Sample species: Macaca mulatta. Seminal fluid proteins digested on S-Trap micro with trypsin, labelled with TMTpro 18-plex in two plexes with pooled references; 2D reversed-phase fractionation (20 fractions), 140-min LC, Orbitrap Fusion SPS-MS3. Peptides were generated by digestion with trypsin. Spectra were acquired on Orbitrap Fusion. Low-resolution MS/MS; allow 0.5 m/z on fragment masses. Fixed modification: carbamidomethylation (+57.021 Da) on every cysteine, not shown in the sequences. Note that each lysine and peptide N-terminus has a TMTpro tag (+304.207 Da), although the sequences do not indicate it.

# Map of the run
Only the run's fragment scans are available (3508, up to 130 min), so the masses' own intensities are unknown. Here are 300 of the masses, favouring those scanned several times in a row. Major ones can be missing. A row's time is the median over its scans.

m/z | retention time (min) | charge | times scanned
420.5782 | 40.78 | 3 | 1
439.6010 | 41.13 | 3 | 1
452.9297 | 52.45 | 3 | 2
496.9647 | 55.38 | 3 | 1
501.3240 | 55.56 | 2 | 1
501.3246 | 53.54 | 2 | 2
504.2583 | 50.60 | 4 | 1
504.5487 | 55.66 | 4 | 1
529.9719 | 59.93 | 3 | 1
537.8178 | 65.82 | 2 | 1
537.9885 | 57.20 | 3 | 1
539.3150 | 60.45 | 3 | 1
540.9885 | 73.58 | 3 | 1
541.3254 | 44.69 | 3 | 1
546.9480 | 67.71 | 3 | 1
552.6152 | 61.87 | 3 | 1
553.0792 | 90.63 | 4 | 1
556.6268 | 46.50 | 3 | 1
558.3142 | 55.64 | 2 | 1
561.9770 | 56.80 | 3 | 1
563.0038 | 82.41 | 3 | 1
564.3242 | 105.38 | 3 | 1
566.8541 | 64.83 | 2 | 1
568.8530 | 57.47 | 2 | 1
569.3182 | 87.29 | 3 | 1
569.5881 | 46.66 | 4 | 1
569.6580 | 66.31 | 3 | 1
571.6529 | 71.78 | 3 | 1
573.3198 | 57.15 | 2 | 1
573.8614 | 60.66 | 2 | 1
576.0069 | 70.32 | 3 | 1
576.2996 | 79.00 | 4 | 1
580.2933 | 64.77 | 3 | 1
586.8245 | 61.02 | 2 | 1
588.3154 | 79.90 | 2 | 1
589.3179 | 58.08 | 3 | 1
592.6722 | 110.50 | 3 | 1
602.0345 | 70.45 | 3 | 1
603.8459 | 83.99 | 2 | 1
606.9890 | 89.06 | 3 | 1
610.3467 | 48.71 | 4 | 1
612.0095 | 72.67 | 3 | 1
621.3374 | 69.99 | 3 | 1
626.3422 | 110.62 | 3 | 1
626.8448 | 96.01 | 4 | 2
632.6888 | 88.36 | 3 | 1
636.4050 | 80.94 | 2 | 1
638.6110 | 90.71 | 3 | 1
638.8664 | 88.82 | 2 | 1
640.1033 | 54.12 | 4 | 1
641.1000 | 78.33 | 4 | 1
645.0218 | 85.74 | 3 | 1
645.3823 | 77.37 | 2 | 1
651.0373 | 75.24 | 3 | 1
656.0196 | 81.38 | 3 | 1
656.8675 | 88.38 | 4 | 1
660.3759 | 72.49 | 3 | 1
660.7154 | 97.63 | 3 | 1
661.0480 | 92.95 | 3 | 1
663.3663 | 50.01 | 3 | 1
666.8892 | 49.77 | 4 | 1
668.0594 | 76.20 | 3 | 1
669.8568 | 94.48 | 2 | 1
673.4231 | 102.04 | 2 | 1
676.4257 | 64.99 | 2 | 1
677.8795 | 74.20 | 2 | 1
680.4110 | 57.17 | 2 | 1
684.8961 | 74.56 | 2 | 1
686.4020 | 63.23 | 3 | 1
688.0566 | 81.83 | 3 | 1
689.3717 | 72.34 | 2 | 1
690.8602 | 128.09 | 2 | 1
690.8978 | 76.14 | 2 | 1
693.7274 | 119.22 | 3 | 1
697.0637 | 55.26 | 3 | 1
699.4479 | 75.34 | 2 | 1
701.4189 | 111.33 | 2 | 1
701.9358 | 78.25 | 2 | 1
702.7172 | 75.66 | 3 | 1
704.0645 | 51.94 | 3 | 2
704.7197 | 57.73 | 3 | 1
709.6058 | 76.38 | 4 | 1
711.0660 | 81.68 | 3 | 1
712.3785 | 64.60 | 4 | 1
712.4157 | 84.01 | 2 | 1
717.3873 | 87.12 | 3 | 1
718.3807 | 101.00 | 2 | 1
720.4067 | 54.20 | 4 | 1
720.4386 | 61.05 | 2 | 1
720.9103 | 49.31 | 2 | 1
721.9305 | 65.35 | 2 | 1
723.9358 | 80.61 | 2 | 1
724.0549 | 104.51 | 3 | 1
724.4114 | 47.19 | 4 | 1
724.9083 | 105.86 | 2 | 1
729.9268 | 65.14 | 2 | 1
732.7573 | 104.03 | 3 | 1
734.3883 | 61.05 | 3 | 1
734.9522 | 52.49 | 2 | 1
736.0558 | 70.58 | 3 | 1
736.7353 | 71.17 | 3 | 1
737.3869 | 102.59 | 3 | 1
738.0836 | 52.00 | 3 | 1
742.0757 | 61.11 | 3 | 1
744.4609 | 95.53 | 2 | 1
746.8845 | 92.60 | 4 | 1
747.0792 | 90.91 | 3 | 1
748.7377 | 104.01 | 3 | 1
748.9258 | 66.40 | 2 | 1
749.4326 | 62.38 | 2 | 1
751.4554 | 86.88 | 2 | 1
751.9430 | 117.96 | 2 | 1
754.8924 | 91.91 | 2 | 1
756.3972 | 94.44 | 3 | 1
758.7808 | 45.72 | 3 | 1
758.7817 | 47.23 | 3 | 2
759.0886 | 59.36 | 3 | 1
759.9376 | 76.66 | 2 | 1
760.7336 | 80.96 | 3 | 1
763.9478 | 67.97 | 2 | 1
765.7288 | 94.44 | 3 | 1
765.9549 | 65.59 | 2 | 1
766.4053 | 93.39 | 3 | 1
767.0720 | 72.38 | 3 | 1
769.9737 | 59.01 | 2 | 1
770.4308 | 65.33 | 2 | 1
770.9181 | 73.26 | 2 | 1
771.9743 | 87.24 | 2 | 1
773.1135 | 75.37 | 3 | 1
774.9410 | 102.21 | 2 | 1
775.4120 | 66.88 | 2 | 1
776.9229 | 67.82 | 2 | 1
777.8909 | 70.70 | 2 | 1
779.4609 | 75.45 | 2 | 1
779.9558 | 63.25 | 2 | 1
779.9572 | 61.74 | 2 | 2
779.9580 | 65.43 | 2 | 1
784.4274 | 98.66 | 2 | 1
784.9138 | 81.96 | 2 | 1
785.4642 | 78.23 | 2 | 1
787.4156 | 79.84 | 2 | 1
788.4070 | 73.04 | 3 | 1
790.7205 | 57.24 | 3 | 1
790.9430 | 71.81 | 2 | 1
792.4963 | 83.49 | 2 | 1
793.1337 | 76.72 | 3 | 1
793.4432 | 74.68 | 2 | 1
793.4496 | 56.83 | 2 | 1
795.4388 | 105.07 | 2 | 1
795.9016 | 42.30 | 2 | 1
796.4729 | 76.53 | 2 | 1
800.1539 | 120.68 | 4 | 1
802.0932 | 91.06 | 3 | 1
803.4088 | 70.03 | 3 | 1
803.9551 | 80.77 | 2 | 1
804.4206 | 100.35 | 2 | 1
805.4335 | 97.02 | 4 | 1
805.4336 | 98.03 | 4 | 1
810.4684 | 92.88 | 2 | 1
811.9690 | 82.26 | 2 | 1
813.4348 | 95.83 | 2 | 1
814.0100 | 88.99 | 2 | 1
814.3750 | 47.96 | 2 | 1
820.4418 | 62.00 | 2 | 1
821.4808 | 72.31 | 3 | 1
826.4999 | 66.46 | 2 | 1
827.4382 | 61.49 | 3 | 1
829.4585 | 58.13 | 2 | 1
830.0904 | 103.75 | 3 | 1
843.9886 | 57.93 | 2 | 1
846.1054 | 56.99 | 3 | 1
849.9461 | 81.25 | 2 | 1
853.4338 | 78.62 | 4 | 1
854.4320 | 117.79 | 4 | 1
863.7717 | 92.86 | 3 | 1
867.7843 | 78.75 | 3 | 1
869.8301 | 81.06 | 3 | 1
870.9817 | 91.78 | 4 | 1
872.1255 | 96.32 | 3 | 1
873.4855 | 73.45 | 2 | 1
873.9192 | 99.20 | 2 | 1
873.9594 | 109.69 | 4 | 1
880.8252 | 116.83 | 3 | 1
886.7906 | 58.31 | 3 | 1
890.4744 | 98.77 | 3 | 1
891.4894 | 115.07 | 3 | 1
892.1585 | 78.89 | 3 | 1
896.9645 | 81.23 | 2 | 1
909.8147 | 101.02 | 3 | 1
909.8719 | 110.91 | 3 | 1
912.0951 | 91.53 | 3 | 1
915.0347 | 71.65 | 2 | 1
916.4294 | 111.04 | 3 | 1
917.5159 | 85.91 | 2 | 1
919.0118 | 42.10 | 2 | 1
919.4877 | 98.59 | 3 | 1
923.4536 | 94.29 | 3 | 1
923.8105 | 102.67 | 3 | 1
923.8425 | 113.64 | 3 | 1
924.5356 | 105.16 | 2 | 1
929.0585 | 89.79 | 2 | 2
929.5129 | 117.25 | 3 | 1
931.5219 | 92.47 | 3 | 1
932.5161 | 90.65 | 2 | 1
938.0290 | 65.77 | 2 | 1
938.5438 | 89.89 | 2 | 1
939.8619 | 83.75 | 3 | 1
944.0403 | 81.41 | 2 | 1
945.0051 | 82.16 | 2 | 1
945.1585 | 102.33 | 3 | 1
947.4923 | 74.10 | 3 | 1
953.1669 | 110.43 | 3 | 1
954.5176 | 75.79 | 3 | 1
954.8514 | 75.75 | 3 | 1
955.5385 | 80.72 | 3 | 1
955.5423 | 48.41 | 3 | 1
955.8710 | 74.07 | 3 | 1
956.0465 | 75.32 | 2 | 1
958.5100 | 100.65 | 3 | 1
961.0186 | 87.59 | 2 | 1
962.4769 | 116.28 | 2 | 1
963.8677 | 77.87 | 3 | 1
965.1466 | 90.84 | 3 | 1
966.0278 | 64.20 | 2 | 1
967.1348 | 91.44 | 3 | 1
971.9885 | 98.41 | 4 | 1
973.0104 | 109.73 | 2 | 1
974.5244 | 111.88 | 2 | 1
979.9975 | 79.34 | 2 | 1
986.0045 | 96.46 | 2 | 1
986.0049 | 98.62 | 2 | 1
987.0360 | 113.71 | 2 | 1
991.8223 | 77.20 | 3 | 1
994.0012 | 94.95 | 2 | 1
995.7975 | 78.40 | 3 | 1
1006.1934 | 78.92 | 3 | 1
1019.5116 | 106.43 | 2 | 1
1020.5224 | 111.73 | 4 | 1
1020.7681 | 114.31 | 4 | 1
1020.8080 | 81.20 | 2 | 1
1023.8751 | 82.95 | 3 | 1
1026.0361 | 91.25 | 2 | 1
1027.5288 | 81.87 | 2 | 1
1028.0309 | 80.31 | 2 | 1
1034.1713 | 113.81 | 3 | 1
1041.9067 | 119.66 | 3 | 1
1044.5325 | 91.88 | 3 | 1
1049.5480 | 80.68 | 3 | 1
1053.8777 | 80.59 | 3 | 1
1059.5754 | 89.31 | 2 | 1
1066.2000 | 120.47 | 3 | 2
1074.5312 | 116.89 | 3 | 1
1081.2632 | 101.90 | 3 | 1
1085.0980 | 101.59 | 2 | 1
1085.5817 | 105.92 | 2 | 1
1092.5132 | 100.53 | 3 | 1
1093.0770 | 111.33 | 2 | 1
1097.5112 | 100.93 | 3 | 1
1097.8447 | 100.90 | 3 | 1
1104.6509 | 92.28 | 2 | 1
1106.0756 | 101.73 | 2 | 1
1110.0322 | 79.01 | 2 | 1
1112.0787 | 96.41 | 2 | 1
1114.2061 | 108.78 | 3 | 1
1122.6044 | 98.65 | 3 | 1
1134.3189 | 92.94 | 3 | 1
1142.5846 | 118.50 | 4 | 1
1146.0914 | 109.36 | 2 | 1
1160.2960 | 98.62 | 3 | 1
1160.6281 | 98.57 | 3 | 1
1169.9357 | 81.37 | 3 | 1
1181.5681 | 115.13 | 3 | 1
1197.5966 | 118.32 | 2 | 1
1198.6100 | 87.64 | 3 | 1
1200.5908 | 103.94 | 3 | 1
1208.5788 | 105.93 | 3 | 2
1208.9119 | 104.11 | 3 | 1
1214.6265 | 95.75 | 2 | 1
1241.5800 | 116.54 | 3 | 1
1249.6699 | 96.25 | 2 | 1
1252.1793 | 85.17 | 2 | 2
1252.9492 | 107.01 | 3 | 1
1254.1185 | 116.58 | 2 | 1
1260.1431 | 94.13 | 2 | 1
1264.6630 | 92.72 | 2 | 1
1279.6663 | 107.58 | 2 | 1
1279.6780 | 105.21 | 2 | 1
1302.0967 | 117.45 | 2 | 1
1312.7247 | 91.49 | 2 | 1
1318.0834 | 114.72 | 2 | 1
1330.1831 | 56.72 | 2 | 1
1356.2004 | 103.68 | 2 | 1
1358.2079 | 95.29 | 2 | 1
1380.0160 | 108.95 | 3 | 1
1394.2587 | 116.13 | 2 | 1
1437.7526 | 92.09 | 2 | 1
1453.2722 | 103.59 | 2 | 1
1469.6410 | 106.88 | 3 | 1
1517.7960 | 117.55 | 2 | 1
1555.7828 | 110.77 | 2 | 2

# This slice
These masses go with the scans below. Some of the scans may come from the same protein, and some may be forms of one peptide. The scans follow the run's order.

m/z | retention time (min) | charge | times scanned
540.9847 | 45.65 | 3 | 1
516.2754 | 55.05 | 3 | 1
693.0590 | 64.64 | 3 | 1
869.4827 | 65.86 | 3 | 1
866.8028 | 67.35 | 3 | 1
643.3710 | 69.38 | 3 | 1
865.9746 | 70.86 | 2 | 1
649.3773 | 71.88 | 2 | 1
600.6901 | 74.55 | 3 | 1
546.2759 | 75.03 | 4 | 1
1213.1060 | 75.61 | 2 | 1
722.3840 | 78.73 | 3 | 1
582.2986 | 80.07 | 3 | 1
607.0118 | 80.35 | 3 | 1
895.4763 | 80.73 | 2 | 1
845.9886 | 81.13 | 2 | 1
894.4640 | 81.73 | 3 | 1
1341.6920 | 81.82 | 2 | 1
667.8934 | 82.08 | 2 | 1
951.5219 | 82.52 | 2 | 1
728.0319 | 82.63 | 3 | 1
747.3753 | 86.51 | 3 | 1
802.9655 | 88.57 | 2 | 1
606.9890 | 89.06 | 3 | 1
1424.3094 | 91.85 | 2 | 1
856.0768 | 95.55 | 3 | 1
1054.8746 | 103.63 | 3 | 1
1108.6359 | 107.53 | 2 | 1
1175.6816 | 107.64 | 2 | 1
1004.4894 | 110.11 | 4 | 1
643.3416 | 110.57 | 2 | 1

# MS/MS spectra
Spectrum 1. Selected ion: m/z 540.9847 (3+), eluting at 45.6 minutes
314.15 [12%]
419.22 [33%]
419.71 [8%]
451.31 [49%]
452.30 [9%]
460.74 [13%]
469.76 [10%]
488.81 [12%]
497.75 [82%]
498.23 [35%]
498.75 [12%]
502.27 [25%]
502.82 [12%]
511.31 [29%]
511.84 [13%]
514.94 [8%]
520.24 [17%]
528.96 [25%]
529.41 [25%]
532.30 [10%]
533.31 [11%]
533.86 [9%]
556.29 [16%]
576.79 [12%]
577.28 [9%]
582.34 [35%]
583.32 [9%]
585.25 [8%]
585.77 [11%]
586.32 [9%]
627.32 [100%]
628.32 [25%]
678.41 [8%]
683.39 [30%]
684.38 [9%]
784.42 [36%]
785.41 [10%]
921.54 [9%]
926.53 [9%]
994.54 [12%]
Peptide: NHAPITTMK
Match confidence: 99%
Protein: Semaphorin-3C (SEMA3C, F7HNG1)
Peak annotations: 314.15 = b3²⁺, 419.71 = b5²⁺, 451.31 = y1, 452.30 = y1+i, 460.74 = b6-H2O²⁺, 469.76 = b6²⁺, 488.81 = y6-H2O²⁺, 497.75 = y6²⁺, 511.31 = b7-H2O²⁺, 520.24 = b7²⁺, 533.31 = y7²⁺, 556.29 = b2, 576.79 = b8-H2O²⁺, 582.34 = y2, 583.32 = y2+i, 585.77 = b8²⁺, 627.32 = b3, 628.32 = b3+i, 683.39 = y3, 684.38 = y3+i, 784.42 = y4, 785.41 = y4+i, 994.54 = y6

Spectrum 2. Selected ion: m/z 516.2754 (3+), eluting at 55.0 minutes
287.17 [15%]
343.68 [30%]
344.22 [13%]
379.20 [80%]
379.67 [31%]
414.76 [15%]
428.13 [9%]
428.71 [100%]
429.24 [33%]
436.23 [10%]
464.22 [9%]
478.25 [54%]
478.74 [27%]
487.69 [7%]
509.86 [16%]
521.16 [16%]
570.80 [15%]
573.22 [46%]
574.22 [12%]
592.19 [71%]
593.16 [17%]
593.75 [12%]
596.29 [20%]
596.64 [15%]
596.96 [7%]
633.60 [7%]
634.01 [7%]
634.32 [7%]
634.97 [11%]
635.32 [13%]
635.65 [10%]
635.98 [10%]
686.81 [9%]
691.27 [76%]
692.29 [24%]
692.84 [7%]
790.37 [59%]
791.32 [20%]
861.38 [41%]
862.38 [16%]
Peptide: MHLAVVACGER
Match confidence: 99%
Protein: Glucoside xylosyltransferase 1 (YAF2, A0A5F7ZCK4)
Peak annotations: 287.17 = b2²⁺ or y2-NH3, 343.68 = b3²⁺, 379.20 = b4²⁺, 428.71 = b5²⁺, 436.23 = b1, 478.25 = b6²⁺, 487.69 = y9²⁺, 521.16 = y4, 573.22 = b2, 574.22 = b2+i, 592.19 = y5, 593.16 = y5+i, 593.75 = b8²⁺, 686.81 = b10²⁺, 691.27 = y6, 692.29 = y6+i, 790.37 = y7, 791.32 = y7+i, 861.38 = y8, 862.38 = y8+i

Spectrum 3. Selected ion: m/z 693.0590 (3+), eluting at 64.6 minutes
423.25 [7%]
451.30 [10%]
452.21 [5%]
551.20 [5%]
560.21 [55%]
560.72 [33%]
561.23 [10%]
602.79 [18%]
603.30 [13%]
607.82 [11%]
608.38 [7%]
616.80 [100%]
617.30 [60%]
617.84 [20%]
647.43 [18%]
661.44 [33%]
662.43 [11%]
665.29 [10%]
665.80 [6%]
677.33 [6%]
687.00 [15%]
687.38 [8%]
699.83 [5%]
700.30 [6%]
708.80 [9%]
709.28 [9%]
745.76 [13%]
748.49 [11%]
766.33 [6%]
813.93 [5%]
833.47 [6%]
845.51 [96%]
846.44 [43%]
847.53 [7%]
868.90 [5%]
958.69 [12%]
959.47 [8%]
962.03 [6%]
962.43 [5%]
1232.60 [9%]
Peptide: CTVTHTDLPSPLK
Match confidence: 99%
Protein: Ig-like domain-containing protein (EGK_18625, G7MWV9)
Peak annotations: 423.25 = y5²⁺, 451.30 = y1, 551.20 = b7-H2O²⁺, 560.21 = b7²⁺, 607.82 = b8-H2O²⁺, 616.80 = b8²⁺, 647.43 = y9-H2O²⁺ or b3-H2O, 661.44 = y3, 662.43 = y3+i, 665.80 = b9²⁺, 687.00 = prec-H2O³⁺, 699.83 = b10-H2O²⁺, 708.80 = b10²⁺, 748.49 = y4, 766.33 = b4, 813.93 = b12²⁺, 845.51 = y5, 846.44 = y5+i, 958.69 = y6, 1232.60 = b8

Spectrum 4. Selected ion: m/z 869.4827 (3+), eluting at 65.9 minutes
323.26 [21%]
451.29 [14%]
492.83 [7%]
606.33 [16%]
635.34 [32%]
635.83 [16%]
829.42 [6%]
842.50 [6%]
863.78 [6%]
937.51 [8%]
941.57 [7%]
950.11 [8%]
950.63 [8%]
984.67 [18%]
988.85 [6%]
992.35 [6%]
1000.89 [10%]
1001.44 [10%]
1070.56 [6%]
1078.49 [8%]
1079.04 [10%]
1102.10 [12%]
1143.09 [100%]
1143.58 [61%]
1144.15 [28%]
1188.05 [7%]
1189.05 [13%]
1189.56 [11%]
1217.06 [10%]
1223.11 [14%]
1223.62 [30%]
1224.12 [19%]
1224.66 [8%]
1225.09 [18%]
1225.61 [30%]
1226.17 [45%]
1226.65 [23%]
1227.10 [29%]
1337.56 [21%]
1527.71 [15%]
Peptide: VSDQESSNADWVTKK
Match confidence: 99%
Protein: Complement C2 (C2, F6YJW2)
Peak annotations: 451.29 = y1, 492.83 = y3²⁺, 606.33 = b3, 635.34 = y5²⁺, 829.42 = y9²⁺, 937.51 = y11²⁺, 950.63 = b6, 984.67 = y3, 1001.44 = y12²⁺, 1079.04 = b14²⁺, 1102.10 = y14²⁺, 1337.56 = b10

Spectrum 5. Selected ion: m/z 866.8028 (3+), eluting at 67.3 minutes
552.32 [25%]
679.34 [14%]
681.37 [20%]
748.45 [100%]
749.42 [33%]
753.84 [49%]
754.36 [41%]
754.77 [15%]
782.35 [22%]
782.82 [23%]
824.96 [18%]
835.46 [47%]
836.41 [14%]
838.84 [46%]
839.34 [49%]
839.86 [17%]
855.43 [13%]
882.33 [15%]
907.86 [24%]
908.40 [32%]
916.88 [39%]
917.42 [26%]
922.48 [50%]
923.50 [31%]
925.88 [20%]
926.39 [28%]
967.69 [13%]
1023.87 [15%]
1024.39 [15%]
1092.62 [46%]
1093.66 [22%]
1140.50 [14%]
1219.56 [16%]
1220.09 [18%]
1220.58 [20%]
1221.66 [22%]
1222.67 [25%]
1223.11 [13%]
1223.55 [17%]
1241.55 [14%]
Peptide: NVYACEVTHQGLSSPVTK
Match confidence: 99%
Protein: IGKC*02 (IGKC, A0AA48P8U3)
Peak annotations: 552.32 = y2, 679.34 = y10²⁺, 681.37 = b3, 748.45 = y4, 749.42 = y4+i, 753.84 = b10²⁺, 782.82 = b11²⁺, 835.46 = y5, 836.41 = y5+i, 839.34 = b12²⁺, 882.33 = b13²⁺, 916.88 = b14-H2O²⁺, 922.48 = y6, 923.50 = y6+i, 926.39 = b14²⁺, 1023.87 = b16²⁺, 1092.62 = y8, 1093.66 = y8+i, 1140.50 = b7, 1220.58 = y9, 1241.55 = b8

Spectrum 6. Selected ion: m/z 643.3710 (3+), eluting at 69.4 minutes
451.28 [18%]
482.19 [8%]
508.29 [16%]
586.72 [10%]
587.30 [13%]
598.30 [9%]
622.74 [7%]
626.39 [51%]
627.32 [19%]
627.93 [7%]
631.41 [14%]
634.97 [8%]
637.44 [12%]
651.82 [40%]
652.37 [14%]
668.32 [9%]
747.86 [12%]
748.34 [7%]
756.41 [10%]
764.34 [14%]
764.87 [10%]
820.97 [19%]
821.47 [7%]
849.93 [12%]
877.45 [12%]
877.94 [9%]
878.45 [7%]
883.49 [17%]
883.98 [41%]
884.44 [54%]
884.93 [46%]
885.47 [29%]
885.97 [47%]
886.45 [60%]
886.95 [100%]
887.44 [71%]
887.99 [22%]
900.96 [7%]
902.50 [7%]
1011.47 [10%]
Peptide: EKCFEPQLLR
Match confidence: 99%
Protein: Coagulation factor XII (F12, F7FY72)
Peak annotations: 587.30 = b4²⁺, 626.39 = y5, 627.32 = y5+i, 637.44 = prec-H2O³⁺, 651.82 = b5²⁺, 747.86 = y9²⁺, 764.34 = b7²⁺, 820.97 = b8²⁺, 877.45 = b9²⁺, 902.50 = y7

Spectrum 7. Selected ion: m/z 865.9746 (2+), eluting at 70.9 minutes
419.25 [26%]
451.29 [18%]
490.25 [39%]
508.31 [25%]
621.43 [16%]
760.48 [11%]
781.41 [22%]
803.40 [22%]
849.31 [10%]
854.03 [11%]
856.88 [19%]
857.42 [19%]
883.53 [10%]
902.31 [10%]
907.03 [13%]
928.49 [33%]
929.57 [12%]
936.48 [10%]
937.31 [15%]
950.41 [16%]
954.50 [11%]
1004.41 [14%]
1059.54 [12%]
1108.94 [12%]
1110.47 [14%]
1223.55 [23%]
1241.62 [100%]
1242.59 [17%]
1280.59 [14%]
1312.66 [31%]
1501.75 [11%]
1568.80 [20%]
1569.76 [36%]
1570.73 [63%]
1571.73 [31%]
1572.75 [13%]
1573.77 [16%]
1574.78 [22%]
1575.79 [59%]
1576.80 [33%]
Peptide: NAPSEFCLGK
Match confidence: 99%
Protein: Hyaluronidase (EGK_14090, A0A8J8Y560)
Peak annotations: 419.25 = b1, 451.29 = y1, 490.25 = b2, 508.31 = y2, 621.43 = y3, 781.41 = y4, 803.40 = b5, 856.88 = prec-H2O²⁺, 928.49 = y5, 929.57 = y5+i, 950.41 = b6, 1110.47 = b7, 1223.55 = b8, 1241.62 = y8, 1242.59 = y8+i, 1280.59 = b9, 1312.66 = y9

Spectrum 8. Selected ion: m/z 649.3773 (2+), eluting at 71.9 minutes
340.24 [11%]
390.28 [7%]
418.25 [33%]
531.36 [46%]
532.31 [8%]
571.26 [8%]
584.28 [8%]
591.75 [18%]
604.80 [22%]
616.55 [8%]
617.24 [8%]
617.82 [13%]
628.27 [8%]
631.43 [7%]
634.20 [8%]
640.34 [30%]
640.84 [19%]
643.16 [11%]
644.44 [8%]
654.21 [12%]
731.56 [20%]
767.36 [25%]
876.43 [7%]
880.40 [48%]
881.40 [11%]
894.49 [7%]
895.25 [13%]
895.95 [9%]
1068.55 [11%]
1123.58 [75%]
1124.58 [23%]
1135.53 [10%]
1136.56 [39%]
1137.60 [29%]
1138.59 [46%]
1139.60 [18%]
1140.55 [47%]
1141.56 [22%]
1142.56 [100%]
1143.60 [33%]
Peptide: LIYEVSNR
Match confidence: 50%
Also possible: LLSLYDNR (prob. 10%); other (prob. 40%)
Different peptides fit this precursor.
Peak annotations, assuming the first: 390.28 = a1, 418.25 = b1, 531.36 = b2, 532.31 = b2+i, 640.34 = prec-H2O²⁺, 767.36 = y6, 880.40 = y7, 881.40 = y7+i, 894.49 = a5, 1123.58 = b7, 1124.58 = b7+i

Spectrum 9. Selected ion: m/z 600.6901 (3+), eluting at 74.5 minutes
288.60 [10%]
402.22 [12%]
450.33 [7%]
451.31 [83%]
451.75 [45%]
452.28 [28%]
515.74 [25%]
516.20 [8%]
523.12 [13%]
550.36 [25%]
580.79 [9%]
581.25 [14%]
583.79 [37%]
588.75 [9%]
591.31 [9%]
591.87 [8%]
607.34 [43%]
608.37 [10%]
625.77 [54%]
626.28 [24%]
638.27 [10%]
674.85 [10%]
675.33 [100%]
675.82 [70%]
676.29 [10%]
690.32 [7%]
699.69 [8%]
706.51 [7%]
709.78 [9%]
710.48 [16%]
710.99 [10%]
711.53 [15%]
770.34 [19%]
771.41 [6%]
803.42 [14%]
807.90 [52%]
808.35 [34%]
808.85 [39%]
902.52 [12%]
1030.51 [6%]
Peptide: NAAEIVQYGVK
Match confidence: 99%
Protein: Semaphorin-3C (SEMA3C, F7HNG1)
Peak annotations: 402.22 = b5²⁺, 451.31 = y1, 451.75 = b6²⁺, 515.74 = b7²⁺, 550.36 = y2, 607.34 = y3, 608.37 = y3+i, 625.77 = b9²⁺, 675.33 = b10²⁺, 690.32 = b4, 770.34 = y4, 771.41 = y4+i, 803.42 = b5, 902.52 = b6, 1030.51 = b7

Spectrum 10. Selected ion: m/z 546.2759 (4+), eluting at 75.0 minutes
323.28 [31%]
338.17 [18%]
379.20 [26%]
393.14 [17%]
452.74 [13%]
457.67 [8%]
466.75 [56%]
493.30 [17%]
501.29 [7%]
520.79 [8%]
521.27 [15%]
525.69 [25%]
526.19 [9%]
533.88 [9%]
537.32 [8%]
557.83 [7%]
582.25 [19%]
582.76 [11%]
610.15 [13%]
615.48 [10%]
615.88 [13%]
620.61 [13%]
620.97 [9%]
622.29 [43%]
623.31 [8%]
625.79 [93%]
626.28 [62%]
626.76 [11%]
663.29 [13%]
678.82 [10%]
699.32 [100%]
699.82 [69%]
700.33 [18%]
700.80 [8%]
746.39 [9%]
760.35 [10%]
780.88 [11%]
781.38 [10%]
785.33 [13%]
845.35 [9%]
Peptide: TSEYFSLSHYPLDYR
Match confidence: 99%
Protein: Semaphorin-3C (SEMA3C, F7HNG1)
Peak annotations: 338.17 = y2, 466.75 = y11³⁺ or b5²⁺, 493.30 = b2, 525.69 = y8²⁺, 557.83 = b7-H2O²⁺, 582.25 = y9²⁺, 622.29 = b3, 623.31 = b3+i, 625.79 = y10²⁺, 663.29 = y5, 678.82 = b9²⁺, 699.32 = y11²⁺, 760.35 = b10²⁺, 780.88 = y12²⁺, 785.33 = b4, 845.35 = y13²⁺

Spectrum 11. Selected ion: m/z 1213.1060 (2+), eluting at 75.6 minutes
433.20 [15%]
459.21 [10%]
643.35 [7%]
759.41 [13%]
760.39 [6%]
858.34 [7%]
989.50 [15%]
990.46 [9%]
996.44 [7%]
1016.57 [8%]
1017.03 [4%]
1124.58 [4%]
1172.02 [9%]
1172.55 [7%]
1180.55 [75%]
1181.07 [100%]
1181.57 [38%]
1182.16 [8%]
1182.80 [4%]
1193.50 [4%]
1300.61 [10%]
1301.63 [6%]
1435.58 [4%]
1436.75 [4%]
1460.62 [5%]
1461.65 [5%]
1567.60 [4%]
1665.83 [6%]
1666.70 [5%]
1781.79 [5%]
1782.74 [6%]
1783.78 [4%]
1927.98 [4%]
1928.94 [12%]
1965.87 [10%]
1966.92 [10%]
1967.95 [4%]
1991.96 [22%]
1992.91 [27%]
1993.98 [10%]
Peptide: no peptide assigned

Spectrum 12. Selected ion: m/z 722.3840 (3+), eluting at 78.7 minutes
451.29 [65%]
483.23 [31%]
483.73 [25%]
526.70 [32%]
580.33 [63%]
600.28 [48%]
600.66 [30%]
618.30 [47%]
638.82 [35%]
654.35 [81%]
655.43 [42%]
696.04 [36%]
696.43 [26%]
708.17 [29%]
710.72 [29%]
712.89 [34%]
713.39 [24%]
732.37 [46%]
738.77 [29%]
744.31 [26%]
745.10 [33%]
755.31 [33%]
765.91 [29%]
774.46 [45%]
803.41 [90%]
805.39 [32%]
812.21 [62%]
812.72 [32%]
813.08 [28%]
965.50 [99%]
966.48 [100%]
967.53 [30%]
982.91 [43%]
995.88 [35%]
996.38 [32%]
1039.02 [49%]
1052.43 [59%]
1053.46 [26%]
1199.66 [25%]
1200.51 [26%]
Peptide: IQADAYFSPIHSQLDR
Match confidence: 99%
Protein: Adenylosuccinate lyase (ADSL, H9Z5Q5)
Peak annotations: 483.23 = y8²⁺, 526.70 = y9²⁺, 600.28 = y10²⁺, 618.30 = y5, 732.37 = b4, 755.31 = y6, 774.46 = b11²⁺, 803.41 = b5, 965.50 = y8, 966.48 = b6, 967.53 = b6+i, 995.88 = b15²⁺, 1052.43 = y9, 1053.46 = y9+i, 1199.66 = y10, 1200.51 = b8

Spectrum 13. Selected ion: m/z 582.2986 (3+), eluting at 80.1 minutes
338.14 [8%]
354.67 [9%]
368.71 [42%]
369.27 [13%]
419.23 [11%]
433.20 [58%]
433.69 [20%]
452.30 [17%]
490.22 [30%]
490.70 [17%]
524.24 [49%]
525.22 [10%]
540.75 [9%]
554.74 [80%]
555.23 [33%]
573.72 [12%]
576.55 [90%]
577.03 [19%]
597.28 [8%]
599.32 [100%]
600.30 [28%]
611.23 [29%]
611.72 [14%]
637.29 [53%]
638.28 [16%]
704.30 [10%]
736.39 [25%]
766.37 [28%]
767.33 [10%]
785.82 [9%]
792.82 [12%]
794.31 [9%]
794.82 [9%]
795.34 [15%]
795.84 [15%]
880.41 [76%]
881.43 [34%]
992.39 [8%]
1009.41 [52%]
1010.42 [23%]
Peptide: FFHENEIWYR
Match confidence: 99%
Protein: Coagulation factor XII (F12, F7FY72)
Peak annotations: 338.14 = y2, 368.71 = b3²⁺, 433.20 = b4²⁺, 452.30 = b1, 490.22 = b5²⁺, 524.24 = y3, 525.22 = y3+i, 554.74 = b6²⁺, 573.72 = y8²⁺, 576.55 = prec-H2O³⁺, 599.32 = b2, 600.30 = b2+i, 611.23 = b7²⁺, 637.29 = y4, 638.28 = y4+i, 704.30 = b8²⁺, 736.39 = b3, 766.37 = y5, 767.33 = y5+i, 785.82 = b9²⁺, 880.41 = y6, 881.43 = y6+i, 992.39 = y7-NH3, 1009.41 = y7, 1010.42 = y7+i

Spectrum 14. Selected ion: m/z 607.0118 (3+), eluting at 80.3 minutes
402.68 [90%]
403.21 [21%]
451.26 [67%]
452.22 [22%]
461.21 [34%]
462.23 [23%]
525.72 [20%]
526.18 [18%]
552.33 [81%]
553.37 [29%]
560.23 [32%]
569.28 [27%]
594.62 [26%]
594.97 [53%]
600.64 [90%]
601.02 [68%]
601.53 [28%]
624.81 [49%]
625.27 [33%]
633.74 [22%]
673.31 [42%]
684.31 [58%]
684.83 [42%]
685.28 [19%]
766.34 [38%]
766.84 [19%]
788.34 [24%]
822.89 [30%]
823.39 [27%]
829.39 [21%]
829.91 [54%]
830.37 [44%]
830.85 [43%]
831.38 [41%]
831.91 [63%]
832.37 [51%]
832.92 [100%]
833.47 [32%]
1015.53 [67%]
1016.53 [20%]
Peptide: LRDDVQSINWLR
Match confidence: 98%
Protein: Fibroblast growth factor receptor (FGFR1, F7A4U3)
Peak annotations: 402.68 = b4²⁺, 560.23 = b7²⁺, 601.02 = prec-H2O³⁺, 673.31 = b9²⁺, 766.34 = b10²⁺, 788.34 = y6, 822.89 = b11²⁺, 1015.53 = y8, 1016.53 = y8+i

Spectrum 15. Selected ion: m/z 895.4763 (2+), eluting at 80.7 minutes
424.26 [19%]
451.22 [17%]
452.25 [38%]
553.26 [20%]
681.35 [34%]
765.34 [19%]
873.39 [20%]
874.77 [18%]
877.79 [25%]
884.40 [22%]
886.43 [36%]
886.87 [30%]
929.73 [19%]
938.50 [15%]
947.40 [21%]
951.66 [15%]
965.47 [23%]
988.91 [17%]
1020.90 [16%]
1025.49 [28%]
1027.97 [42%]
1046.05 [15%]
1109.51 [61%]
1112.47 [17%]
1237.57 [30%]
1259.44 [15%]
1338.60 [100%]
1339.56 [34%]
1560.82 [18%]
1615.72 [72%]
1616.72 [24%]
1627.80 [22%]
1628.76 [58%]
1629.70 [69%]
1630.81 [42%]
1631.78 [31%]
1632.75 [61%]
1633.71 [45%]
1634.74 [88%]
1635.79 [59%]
Peptide: FTQGSSLSFAAVDR
Match confidence: 99%
Protein: Inactive tyrosine-protein kinase 7 (PTK7, F7G3Z5)
Peak annotations: 424.26 = a1, 452.25 = b1, 553.26 = b2, 681.35 = b3, 765.34 = y7, 884.40 = a6, 886.43 = prec-H2O²⁺, 947.40 = y9-H2O, 965.47 = y9, 1025.49 = b7, 1109.51 = y11, 1112.47 = b8, 1237.57 = y12, 1338.60 = y13, 1339.56 = y13+i, 1615.72 = b13, 1616.72 = b13+i

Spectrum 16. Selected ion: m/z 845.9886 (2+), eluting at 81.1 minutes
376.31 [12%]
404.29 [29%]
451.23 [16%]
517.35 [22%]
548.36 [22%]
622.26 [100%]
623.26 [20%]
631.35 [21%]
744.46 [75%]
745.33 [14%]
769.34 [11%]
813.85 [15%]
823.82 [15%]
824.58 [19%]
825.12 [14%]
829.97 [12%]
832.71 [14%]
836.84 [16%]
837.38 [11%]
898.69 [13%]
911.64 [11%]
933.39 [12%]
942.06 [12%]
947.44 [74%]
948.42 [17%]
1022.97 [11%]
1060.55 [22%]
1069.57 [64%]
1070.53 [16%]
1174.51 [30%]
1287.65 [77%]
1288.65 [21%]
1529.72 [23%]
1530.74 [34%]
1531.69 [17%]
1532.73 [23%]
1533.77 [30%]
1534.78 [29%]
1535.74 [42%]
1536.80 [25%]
Peptide: VINLPLDSTATSR
Match confidence: 90%
Protein: Peptidoglycan recognition protein 2 (PGLYRP2, F6YYJ9)
Peak annotations: 376.31 = a1, 404.29 = b1, 517.35 = b2, 622.26 = y6, 623.26 = y6+i, 631.35 = b3, 744.46 = b4, 745.33 = b4+i, 824.58 = b5-NH3, 836.84 = prec-H2O²⁺, 947.44 = y9, 948.42 = y9+i, 1060.55 = y10, 1069.57 = b7, 1070.53 = b7+i, 1174.51 = y11, 1287.65 = y12, 1288.65 = y12+i

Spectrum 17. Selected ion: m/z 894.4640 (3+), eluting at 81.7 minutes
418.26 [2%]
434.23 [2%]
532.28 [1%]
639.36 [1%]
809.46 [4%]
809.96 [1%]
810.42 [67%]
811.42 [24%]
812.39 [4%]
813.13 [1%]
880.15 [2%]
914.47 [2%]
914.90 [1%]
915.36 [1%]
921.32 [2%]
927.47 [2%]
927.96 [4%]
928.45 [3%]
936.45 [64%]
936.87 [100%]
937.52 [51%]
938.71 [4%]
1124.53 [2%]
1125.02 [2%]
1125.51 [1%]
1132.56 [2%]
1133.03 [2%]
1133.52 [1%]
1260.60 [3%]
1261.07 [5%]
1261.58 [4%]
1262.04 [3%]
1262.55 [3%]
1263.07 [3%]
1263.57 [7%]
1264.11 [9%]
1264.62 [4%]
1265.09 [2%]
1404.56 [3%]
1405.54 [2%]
Peptide: LNYDPTIRPICLPCTEGTTR
Match confidence: 90%
Protein: Complement C2 (C2, F6YJW2)
Peak annotations: 810.42 = b4, 811.42 = b4+i, 927.47 = y16-H2O²⁺, 936.87 = y16²⁺, 1125.02 = b16²⁺, 1133.03 = y19²⁺, 1260.60 = b8-NH3, 1404.56 = y12, 1405.54 = y12+i

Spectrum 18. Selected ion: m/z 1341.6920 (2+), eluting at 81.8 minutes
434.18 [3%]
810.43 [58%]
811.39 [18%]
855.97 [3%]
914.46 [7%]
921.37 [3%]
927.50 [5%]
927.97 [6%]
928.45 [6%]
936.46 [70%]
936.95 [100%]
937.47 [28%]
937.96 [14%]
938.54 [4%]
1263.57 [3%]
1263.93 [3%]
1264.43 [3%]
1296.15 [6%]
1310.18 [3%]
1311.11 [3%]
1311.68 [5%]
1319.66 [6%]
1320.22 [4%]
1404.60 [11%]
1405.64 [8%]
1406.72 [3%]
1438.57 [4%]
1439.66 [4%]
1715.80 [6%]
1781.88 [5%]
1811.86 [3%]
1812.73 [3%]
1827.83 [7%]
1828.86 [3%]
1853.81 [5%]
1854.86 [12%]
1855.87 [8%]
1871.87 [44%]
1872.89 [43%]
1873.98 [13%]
Peptide: LNYDPTIRPICLPCTEGTTR via the M+1 peak
Match confidence: 60%
Also possible: other (prob. 40%)
Protein: Complement C2 (C2, F6YJW2), if the peptide is right
Peak annotations: 434.18 = y4, 810.43 = b4, 811.39 = b4+i, 921.37 = y8, 927.50 = y16-H2O²⁺, 936.95 = y16²⁺, 1404.60 = y12, 1405.64 = y12+i, 1853.81 = y16-H2O, 1854.86 = y16-NH3, 1855.87 = y16-NH3+i, 1871.87 = y16, 1872.89 = y16+i

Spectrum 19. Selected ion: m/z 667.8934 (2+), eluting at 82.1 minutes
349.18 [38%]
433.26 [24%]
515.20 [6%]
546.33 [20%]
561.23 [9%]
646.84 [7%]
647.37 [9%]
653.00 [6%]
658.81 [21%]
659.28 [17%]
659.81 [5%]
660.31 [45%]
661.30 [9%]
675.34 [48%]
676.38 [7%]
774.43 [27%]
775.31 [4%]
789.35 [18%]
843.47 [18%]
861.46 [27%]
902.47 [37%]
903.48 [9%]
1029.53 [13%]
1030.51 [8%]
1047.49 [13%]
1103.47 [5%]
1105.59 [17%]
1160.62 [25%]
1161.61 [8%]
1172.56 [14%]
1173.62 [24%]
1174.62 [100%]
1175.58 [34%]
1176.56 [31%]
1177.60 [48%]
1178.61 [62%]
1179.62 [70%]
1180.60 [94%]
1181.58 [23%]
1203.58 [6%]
Peptide: QIEVSWLR
Match confidence: 99%
Protein: Ig-like domain-containing protein (EGK_18625, G7MWV9)
Peak annotations: 433.26 = b1, 546.33 = b2, 561.23 = y4, 647.37 = a3, 658.81 = prec-H2O²⁺, 660.31 = y5, 661.30 = y5+i, 675.34 = b3, 676.38 = b3+i, 774.43 = b4, 775.31 = b4+i, 789.35 = y6, 843.47 = b5-H2O, 861.46 = b5, 902.47 = y7, 903.48 = y7+i, 1029.53 = b6-H2O, 1047.49 = b6, 1160.62 = b7, 1161.61 = b7+i

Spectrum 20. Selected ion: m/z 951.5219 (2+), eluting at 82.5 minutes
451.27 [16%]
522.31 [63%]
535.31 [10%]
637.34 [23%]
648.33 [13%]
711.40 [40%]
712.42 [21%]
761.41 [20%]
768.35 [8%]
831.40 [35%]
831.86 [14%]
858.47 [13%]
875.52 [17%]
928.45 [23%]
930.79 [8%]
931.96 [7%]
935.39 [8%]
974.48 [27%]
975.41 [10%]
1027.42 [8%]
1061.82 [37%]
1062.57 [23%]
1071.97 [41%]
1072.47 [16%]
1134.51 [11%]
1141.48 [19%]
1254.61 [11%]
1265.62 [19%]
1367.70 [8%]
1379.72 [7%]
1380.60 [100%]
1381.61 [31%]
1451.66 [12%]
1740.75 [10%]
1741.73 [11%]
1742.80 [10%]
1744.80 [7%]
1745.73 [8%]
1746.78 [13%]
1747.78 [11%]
Peptide: TELLNVCMN(+0.98)AK
Match confidence: 99%
Protein: Folate receptor alpha (FOLR1, F7BP60)
Peak annotations: 451.27 = y1, 522.31 = y2, 535.31 = b2, 637.34 = y3, 648.33 = b3, 761.41 = b4, 768.35 = y4, 858.47 = b5-NH3, 875.52 = b5, 928.45 = y5, 974.48 = b6, 975.41 = b6+i, 1027.42 = y6, 1134.51 = b7, 1141.48 = y7, 1254.61 = y8, 1265.62 = b8, 1367.70 = y9, 1380.60 = b9, 1381.61 = b9+i, 1451.66 = b10

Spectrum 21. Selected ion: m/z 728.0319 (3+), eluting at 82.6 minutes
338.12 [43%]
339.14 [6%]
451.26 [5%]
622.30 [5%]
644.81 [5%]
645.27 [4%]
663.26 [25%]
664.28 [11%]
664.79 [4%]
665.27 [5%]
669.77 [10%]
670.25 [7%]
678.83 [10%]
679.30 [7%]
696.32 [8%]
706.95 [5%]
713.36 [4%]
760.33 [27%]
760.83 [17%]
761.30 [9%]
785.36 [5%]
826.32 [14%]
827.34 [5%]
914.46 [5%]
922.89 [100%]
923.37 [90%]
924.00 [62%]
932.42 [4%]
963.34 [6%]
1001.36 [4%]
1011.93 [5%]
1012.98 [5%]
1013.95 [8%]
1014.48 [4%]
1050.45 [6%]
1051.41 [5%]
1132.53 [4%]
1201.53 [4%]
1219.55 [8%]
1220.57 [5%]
The same neutral mass as scan 10, in a different charge state, but 8 min later. The peaks in common include scan 10's b3, b4, b9²⁺, b10²⁺, y2 and y5.
Peptide: TSEYFSLSHYPLDYR
Match confidence: 99%
Protein: Semaphorin-3C (SEMA3C, F7HNG1)
Peak annotations: 338.12 = y2, 622.30 = b3, 645.27 = y5-H2O, 663.26 = y5, 664.28 = y5+i, 669.77 = b9-H2O²⁺, 678.83 = b9²⁺, 760.33 = b10²⁺, 785.36 = b4, 826.32 = y6, 827.34 = y6+i, 922.89 = b13²⁺, 932.42 = b5, 963.34 = y7, 1001.36 = b6-H2O, 1050.45 = y8, 1051.41 = y8+i, 1132.53 = b7, 1201.53 = b8-H2O, 1219.55 = b8, 1220.57 = b8+i

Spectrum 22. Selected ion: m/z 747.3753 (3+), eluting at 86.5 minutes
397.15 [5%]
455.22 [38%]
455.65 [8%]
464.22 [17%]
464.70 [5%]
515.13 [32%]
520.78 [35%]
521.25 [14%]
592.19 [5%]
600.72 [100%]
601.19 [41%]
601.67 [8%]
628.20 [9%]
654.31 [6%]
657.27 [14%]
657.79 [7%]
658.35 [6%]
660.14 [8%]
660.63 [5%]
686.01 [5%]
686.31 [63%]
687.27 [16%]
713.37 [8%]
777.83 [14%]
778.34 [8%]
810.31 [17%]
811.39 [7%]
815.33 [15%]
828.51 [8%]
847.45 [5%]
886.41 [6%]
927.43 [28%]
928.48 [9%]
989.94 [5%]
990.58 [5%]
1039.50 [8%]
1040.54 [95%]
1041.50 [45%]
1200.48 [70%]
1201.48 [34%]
Peptide: no reliable match

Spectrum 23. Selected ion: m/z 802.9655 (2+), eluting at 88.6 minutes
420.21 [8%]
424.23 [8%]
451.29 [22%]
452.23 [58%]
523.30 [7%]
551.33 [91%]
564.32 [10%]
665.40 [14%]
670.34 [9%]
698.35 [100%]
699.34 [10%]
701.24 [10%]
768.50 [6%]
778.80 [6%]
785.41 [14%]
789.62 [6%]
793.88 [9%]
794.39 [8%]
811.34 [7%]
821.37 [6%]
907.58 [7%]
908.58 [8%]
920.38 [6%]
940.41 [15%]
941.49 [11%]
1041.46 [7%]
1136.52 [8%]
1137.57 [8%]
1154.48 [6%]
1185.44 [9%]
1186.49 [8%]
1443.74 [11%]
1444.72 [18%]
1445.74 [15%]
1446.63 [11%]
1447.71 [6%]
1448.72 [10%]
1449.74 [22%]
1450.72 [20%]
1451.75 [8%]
Peptide: DFMLETIK
Match confidence: 99%
Protein: Hyaluronidase (EGK_14090, A0A8J8Y560)
Peak annotations: 420.21 = b1, 451.29 = y1, 564.32 = y2, 665.40 = y3, 670.34 = a3, 698.35 = b3, 699.34 = b3+i, 793.88 = prec-H2O²⁺, 794.39 = y4, 811.34 = b4, 907.58 = y5, 940.41 = b5, 941.49 = b5+i, 1041.46 = b6, 1136.52 = b7-H2O, 1154.48 = b7

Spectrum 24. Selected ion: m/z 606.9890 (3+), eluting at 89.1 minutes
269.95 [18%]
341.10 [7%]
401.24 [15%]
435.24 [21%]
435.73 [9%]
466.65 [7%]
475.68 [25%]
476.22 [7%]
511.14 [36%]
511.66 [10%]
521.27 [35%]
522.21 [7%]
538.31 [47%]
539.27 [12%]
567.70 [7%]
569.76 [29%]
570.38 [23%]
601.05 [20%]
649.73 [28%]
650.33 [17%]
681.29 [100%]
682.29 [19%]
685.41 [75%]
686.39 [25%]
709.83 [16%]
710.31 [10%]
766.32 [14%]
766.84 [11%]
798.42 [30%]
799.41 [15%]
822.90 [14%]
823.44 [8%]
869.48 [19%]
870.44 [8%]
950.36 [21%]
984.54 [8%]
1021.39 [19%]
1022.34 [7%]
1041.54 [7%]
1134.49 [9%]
Peptide: TDCPGDALFHLLR
Match confidence: 99%
Protein: Peptidoglycan recognition protein 2 (PGLYRP2, F6YYJ9)
Peak annotations: 341.10 = b3²⁺, 401.24 = y3, 435.24 = y7²⁺, 466.65 = b6-H2O²⁺, 475.68 = b6²⁺, 511.14 = b7²⁺, 521.27 = b2 or y9²⁺, 538.31 = y4, 539.27 = y4+i, 567.70 = b8²⁺, 569.76 = y10²⁺, 601.05 = prec-H2O³⁺, 649.73 = y11²⁺, 681.29 = b3, 682.29 = b3+i, 685.41 = y5, 686.39 = y5+i, 709.83 = b10²⁺, 766.32 = b11²⁺, 798.42 = y6, 799.41 = y6+i, 822.90 = b12²⁺, 869.48 = y7, 870.44 = y7+i, 950.36 = b6, 984.54 = y8, 1021.39 = b7, 1022.34 = b7+i, 1041.54 = y9, 1134.49 = b8

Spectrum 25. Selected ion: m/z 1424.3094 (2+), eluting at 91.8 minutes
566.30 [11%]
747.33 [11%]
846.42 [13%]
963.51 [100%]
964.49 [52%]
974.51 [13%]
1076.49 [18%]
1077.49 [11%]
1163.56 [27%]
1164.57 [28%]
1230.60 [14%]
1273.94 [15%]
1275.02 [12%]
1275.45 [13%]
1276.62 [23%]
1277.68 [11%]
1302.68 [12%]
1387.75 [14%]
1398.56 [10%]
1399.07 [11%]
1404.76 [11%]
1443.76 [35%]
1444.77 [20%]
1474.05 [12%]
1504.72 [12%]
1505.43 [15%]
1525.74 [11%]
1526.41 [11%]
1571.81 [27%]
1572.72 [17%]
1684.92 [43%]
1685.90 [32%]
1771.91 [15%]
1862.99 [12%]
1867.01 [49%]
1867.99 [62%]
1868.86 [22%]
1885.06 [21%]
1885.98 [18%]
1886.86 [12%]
Peptide: SIELVQQQNVQLSLPQATDK
Match confidence: 99%
Protein: Hyaluronidase (EGK_14090, A0A8J8Y560)
Peak annotations: 566.30 = y2, 747.33 = b4, 846.42 = b5, 963.51 = y6, 964.49 = y6+i, 974.51 = b6, 1076.49 = y7, 1077.49 = y7+i, 1163.56 = y8, 1230.60 = b8, 1276.62 = y9, 1277.68 = y9+i, 1387.75 = y10-NH3, 1404.76 = y10, 1443.76 = b10, 1444.77 = b10+i, 1571.81 = b11, 1572.72 = b11+i, 1684.92 = b12, 1685.90 = b12+i, 1771.91 = b13, 1867.01 = b14-H2O, 1867.99 = b14-NH3, 1868.86 = b14-NH3+i, 1885.06 = b14, 1885.98 = b14+i

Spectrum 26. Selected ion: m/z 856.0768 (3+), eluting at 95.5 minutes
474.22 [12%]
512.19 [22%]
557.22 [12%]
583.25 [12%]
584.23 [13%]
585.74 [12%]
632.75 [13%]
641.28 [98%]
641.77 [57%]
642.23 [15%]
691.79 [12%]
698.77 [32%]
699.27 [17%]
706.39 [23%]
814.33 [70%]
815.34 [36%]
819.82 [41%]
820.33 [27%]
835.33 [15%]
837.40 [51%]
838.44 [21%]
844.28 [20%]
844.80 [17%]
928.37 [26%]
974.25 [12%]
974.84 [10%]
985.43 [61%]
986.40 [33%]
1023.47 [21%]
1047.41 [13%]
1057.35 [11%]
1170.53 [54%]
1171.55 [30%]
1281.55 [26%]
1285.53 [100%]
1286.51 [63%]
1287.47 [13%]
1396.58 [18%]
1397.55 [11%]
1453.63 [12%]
Peptide: CIQMWFDPAQGNPNEEVAR
Match confidence: 99%
Protein: Folate receptor alpha (FOLR1, F7BP60)
Peak annotations: 474.22 = y4, 512.19 = b5²⁺, 557.22 = y10²⁺, 584.23 = y11-NH3²⁺ or y11-H2O²⁺, 585.74 = b6²⁺, 632.75 = y12-NH3²⁺ or y12-H2O²⁺, 641.28 = y12²⁺, 691.79 = b8²⁺, 698.77 = y13²⁺, 706.39 = b3, 814.33 = y7, 815.34 = y7+i, 819.82 = b11²⁺, 837.40 = b4, 838.44 = b4+i, 928.37 = y8, 985.43 = y9, 986.40 = y9+i, 1023.47 = b5, 1047.41 = b15²⁺, 1170.53 = b6, 1171.55 = b6+i, 1281.55 = y12, 1285.53 = b7, 1286.51 = b7+i, 1396.58 = y13, 1397.55 = y13+i, 1453.63 = b9

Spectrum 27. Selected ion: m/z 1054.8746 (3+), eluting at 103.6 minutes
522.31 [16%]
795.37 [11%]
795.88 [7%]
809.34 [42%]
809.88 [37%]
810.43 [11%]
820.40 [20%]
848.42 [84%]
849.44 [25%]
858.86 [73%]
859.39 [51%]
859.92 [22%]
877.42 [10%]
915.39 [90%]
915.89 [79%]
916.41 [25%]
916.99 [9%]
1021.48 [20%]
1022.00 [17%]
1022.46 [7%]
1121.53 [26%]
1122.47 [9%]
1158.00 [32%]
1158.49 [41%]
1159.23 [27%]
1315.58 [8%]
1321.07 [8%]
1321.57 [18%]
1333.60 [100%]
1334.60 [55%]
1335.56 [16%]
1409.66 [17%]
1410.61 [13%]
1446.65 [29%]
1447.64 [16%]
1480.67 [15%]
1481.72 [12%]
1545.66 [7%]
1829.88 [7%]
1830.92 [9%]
Peptide: WLSEPMFVDAHVIPDGTDPNDAK
Match confidence: 90%
Protein: Semaphorin-3C (SEMA3C, F7HNG1)
Peak annotations: 522.31 = y2, 809.34 = b11²⁺, 820.40 = b4, 848.42 = y5, 849.44 = y5+i, 858.86 = b12²⁺, 877.42 = y14²⁺, 915.39 = b13²⁺, 1021.48 = b15²⁺, 1121.53 = y8, 1122.47 = y8+i, 1158.49 = b18²⁺, 1315.58 = y10-H2O, 1321.57 = b21²⁺, 1333.60 = y10, 1334.60 = y10+i, 1409.66 = b9, 1410.61 = b9+i, 1446.65 = y11, 1447.64 = y11+i, 1480.67 = b10, 1481.72 = b10+i, 1545.66 = y12, 1829.88 = b13, 1830.92 = b13+i

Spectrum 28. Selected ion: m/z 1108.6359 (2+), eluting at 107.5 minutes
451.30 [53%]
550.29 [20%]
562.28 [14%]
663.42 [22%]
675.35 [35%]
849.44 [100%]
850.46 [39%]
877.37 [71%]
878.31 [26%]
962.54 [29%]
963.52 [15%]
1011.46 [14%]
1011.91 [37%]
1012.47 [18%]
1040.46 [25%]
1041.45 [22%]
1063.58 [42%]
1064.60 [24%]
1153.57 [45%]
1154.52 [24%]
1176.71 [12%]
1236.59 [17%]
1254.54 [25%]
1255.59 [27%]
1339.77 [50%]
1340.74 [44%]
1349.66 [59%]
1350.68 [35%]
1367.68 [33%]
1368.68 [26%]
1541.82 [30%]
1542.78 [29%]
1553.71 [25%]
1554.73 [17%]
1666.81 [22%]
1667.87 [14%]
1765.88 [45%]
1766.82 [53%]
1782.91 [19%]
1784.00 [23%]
Peptide: EAGISDYLTIGELVK
Match confidence: 99%
Protein: Alpha-L-fucosidase (FUCA2, A0A5F8AA32)
Peak annotations: 451.30 = y1, 550.29 = y2, 562.28 = b3, 663.42 = y3, 675.35 = b4, 849.44 = y5, 850.46 = y5+i, 877.37 = b6, 878.31 = b6+i, 962.54 = y6, 963.52 = y6+i, 1012.47 = a7, 1040.46 = b7, 1063.58 = y7, 1064.60 = y7+i, 1153.57 = b8, 1154.52 = b8+i, 1176.71 = y8, 1236.59 = b9-H2O, 1254.54 = b9, 1339.77 = y9, 1340.74 = y9+i, 1349.66 = b10-H2O, 1350.68 = b10-H2O+i, 1367.68 = b10, 1368.68 = b10+i, 1541.82 = y11, 1542.78 = y11+i, 1553.71 = b12, 1554.73 = b12+i, 1666.81 = b13, 1667.87 = b13+i, 1765.88 = b14, 1766.82 = b14+i, 1782.91 = y14, 1784.00 = y14+i

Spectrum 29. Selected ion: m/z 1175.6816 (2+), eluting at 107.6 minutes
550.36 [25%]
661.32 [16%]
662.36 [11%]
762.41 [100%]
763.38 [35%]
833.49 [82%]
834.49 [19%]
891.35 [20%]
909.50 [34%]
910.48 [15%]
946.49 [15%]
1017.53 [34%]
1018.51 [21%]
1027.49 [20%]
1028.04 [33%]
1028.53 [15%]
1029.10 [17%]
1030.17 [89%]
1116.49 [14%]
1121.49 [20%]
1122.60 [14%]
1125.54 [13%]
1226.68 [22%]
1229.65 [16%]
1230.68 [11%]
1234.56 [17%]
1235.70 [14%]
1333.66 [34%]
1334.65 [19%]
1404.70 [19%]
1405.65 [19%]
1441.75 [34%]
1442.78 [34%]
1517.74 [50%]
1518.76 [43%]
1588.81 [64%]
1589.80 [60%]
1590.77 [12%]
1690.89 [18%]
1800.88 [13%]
Peptide: EAGVTFPDIVAIAPDVK
Match confidence: 99%
Protein: Peptidoglycan recognition protein 2 (PGLYRP2, F6YYJ9)
Peak annotations: 550.36 = y2, 661.32 = b4, 762.41 = y4 or b5, 833.49 = y5, 834.49 = y5+i, 891.35 = b6-H2O, 909.50 = b6, 910.48 = b6+i, 946.49 = y6, 1017.53 = y7, 1018.51 = y7+i, 1116.49 = y8, 1121.49 = b8, 1122.60 = b8+i, 1229.65 = y9, 1230.68 = y9+i, 1234.56 = b9, 1235.70 = b9+i, 1333.66 = b10, 1334.65 = b10+i, 1404.70 = b11, 1405.65 = b11+i, 1441.75 = y11, 1442.78 = y11+i, 1517.74 = b12, 1518.76 = b12+i, 1588.81 = y12 or b13, 1800.88 = b15

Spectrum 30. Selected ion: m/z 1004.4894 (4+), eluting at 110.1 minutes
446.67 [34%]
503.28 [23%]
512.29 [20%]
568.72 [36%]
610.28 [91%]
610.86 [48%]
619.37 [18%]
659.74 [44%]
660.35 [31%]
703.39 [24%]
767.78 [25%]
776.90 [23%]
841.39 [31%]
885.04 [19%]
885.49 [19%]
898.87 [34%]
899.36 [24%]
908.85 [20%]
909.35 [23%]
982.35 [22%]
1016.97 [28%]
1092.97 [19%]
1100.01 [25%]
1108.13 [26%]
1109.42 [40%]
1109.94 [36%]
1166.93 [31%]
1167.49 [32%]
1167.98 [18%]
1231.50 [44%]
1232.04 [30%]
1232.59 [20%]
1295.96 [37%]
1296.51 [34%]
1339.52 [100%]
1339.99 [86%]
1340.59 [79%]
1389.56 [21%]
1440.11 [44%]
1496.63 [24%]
Peptide: YFAHSILTVSEEDWNTGETYTCVVAHEALPN(+0.98)R
Match confidence: 40%
Also possible: YFAHSILTVSEEDWN(+0.98)TGETYTCVVAHEALPNR (prob. 30%); YFAHSILTVSEEDWNTGETYTCVVAHEALPNR via the M+1 peak (prob. 15%)
The 1 Da shift has two readings: isotope or deamidation.
Protein: Ig-like domain-containing protein (EGK_18625, G7MWV9)
Peak annotations, assuming the first: 512.29 = b6²⁺, 568.72 = b7²⁺, 619.37 = b8²⁺, 776.90 = b11²⁺, 841.39 = b12²⁺, 898.87 = b13²⁺, 909.35 = y16²⁺, 1016.97 = y18²⁺, 1100.01 = b16²⁺ or b26-H2O³⁺, 1109.94 = y19²⁺, 1167.49 = y20²⁺, 1232.04 = y21²⁺, 1296.51 = y22²⁺, 1339.99 = y23²⁺, 1389.56 = y24²⁺, 1440.11 = y25²⁺, 1496.63 = y26²⁺

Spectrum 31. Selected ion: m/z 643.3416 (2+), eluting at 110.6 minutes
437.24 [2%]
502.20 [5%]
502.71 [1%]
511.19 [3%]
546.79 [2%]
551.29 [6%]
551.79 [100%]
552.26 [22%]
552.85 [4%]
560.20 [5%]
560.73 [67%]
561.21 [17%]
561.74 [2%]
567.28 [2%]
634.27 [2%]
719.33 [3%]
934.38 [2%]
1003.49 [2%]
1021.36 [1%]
Peptide: DWLSQSVF
Match confidence: 85%
Also possible: other (prob. 15%)
Protein: Ig-like domain-containing protein (EGK_18625, G7MWV9)
Peak annotations: 567.28 = y5, 634.27 = prec-H2O²⁺, 719.33 = b3, 934.38 = b5, 1003.49 = b6-H2O, 1021.36 = b6

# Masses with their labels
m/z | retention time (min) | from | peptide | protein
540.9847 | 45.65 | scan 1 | NHAPITTMK | SEMA3C
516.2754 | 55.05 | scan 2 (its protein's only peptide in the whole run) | MHLAVVACGER | YAF2 (rests on one peptide)
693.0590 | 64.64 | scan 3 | CTVTHTDLPSPLK | Ig-like domain-containing protein (G7MWV9)
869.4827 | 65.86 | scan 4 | VSDQESSNADWVTKK | Complement C2 (F6YJW2)
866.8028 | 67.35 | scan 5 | NVYACEVTHQGLSSPVTK | IGKC
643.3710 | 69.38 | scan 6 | EKCFEPQLLR | F12
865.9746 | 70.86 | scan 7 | NAPSEFCLGK | Hyaluronidase (A0A8J8Y560)
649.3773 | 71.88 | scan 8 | LIYEVSNR (only a guess) | -
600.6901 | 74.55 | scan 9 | NAAEIVQYGVK | SEMA3C
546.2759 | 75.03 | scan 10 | TSEYFSLSHYPLDYR | SEMA3C
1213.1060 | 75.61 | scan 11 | unlabelled | -
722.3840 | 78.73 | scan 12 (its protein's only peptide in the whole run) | IQADAYFSPIHSQLDR | ADSL (rests on one peptide)
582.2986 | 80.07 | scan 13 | FFHENEIWYR | F12
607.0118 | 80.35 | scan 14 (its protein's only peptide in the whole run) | LRDDVQSINWLR | FGFR1 (rests on one peptide)
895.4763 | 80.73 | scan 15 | FTQGSSLSFAAVDR | PTK7
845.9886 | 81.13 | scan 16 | VINLPLDSTATSR | PGLYRP2
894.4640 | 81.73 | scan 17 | LNYDPTIRPICLPCTEGTTR | Complement C2 (F6YJW2)
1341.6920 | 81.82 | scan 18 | LNYDPTIRPICLPCTEGTTR via the M+1 peak (uncertain) | Complement C2 (F6YJW2), if the peptide is right
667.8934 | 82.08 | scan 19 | QIEVSWLR | Ig-like domain-containing protein (G7MWV9)
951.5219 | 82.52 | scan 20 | TELLNVCMN(+0.98)AK | FOLR1
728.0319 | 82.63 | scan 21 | TSEYFSLSHYPLDYR | SEMA3C
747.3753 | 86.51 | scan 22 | unlabelled | -
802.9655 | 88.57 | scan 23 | DFMLETIK | Hyaluronidase (A0A8J8Y560)
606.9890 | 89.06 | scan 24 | TDCPGDALFHLLR | PGLYRP2
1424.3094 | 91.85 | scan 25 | SIELVQQQNVQLSLPQATDK | Hyaluronidase (A0A8J8Y560)
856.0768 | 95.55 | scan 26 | CIQMWFDPAQGNPNEEVAR | FOLR1
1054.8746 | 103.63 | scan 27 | WLSEPMFVDAHVIPDGTDPNDAK | SEMA3C
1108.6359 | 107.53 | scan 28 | EAGISDYLTIGELVK | FUCA2
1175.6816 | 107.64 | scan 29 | EAGVTFPDIVAIAPDVK | PGLYRP2
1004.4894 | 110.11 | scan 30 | YFAHSILTVSEEDWNTGETYTCVVAHEALPN(+0.98)R (uncertain) | Ig-like domain-containing protein (G7MWV9)
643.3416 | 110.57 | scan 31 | DWLSQSVF | Ig-like domain-containing protein (G7MWV9)

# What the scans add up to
- Scans 1, 9, 10, 21 and 27: 4 peptides of Semaphorin-3C (SEMA3C, F7HNG1). These scans cover residues 41-55, 217-239, 482-490 and 574-584 of its 751 residues.
- Scans 3, 19, 30 and 31: 4 peptides of Ig-like domain-containing protein (EGK_18625, G7MWV9). These scans cover residues 290-297, 335-342, 450-462 and 539-570 of its 600 residues.
- Scans 4 and 17: 2 peptides of Complement C2 (C2, F6YJW2). These scans cover residues 826-840 and 1087-1106 of its 1265 residues. Scan 18 may belong here too.
- Scans 6 and 13: 2 peptides of Coagulation factor XII (F12, F7FY72). These scans cover residues 133-152 of its 615 residues.
- Scans 7, 23 and 25: 3 peptides of Hyaluronidase (EGK_14090, A0A8J8Y560). These scans cover residues 54-63, 168-187 and 198-205 of its 512 residues.
- Scans 16, 24 and 29: 3 peptides of Peptidoglycan recognition protein 2 (PGLYRP2, F6YYJ9). These scans cover residues 137-166 and 528-540 of its 576 residues.
- Scans 20 and 26: 2 peptides of Folate receptor alpha (FOLR1, F7BP60). These scans cover residues 31-41 and 209-227 of its 257 residues.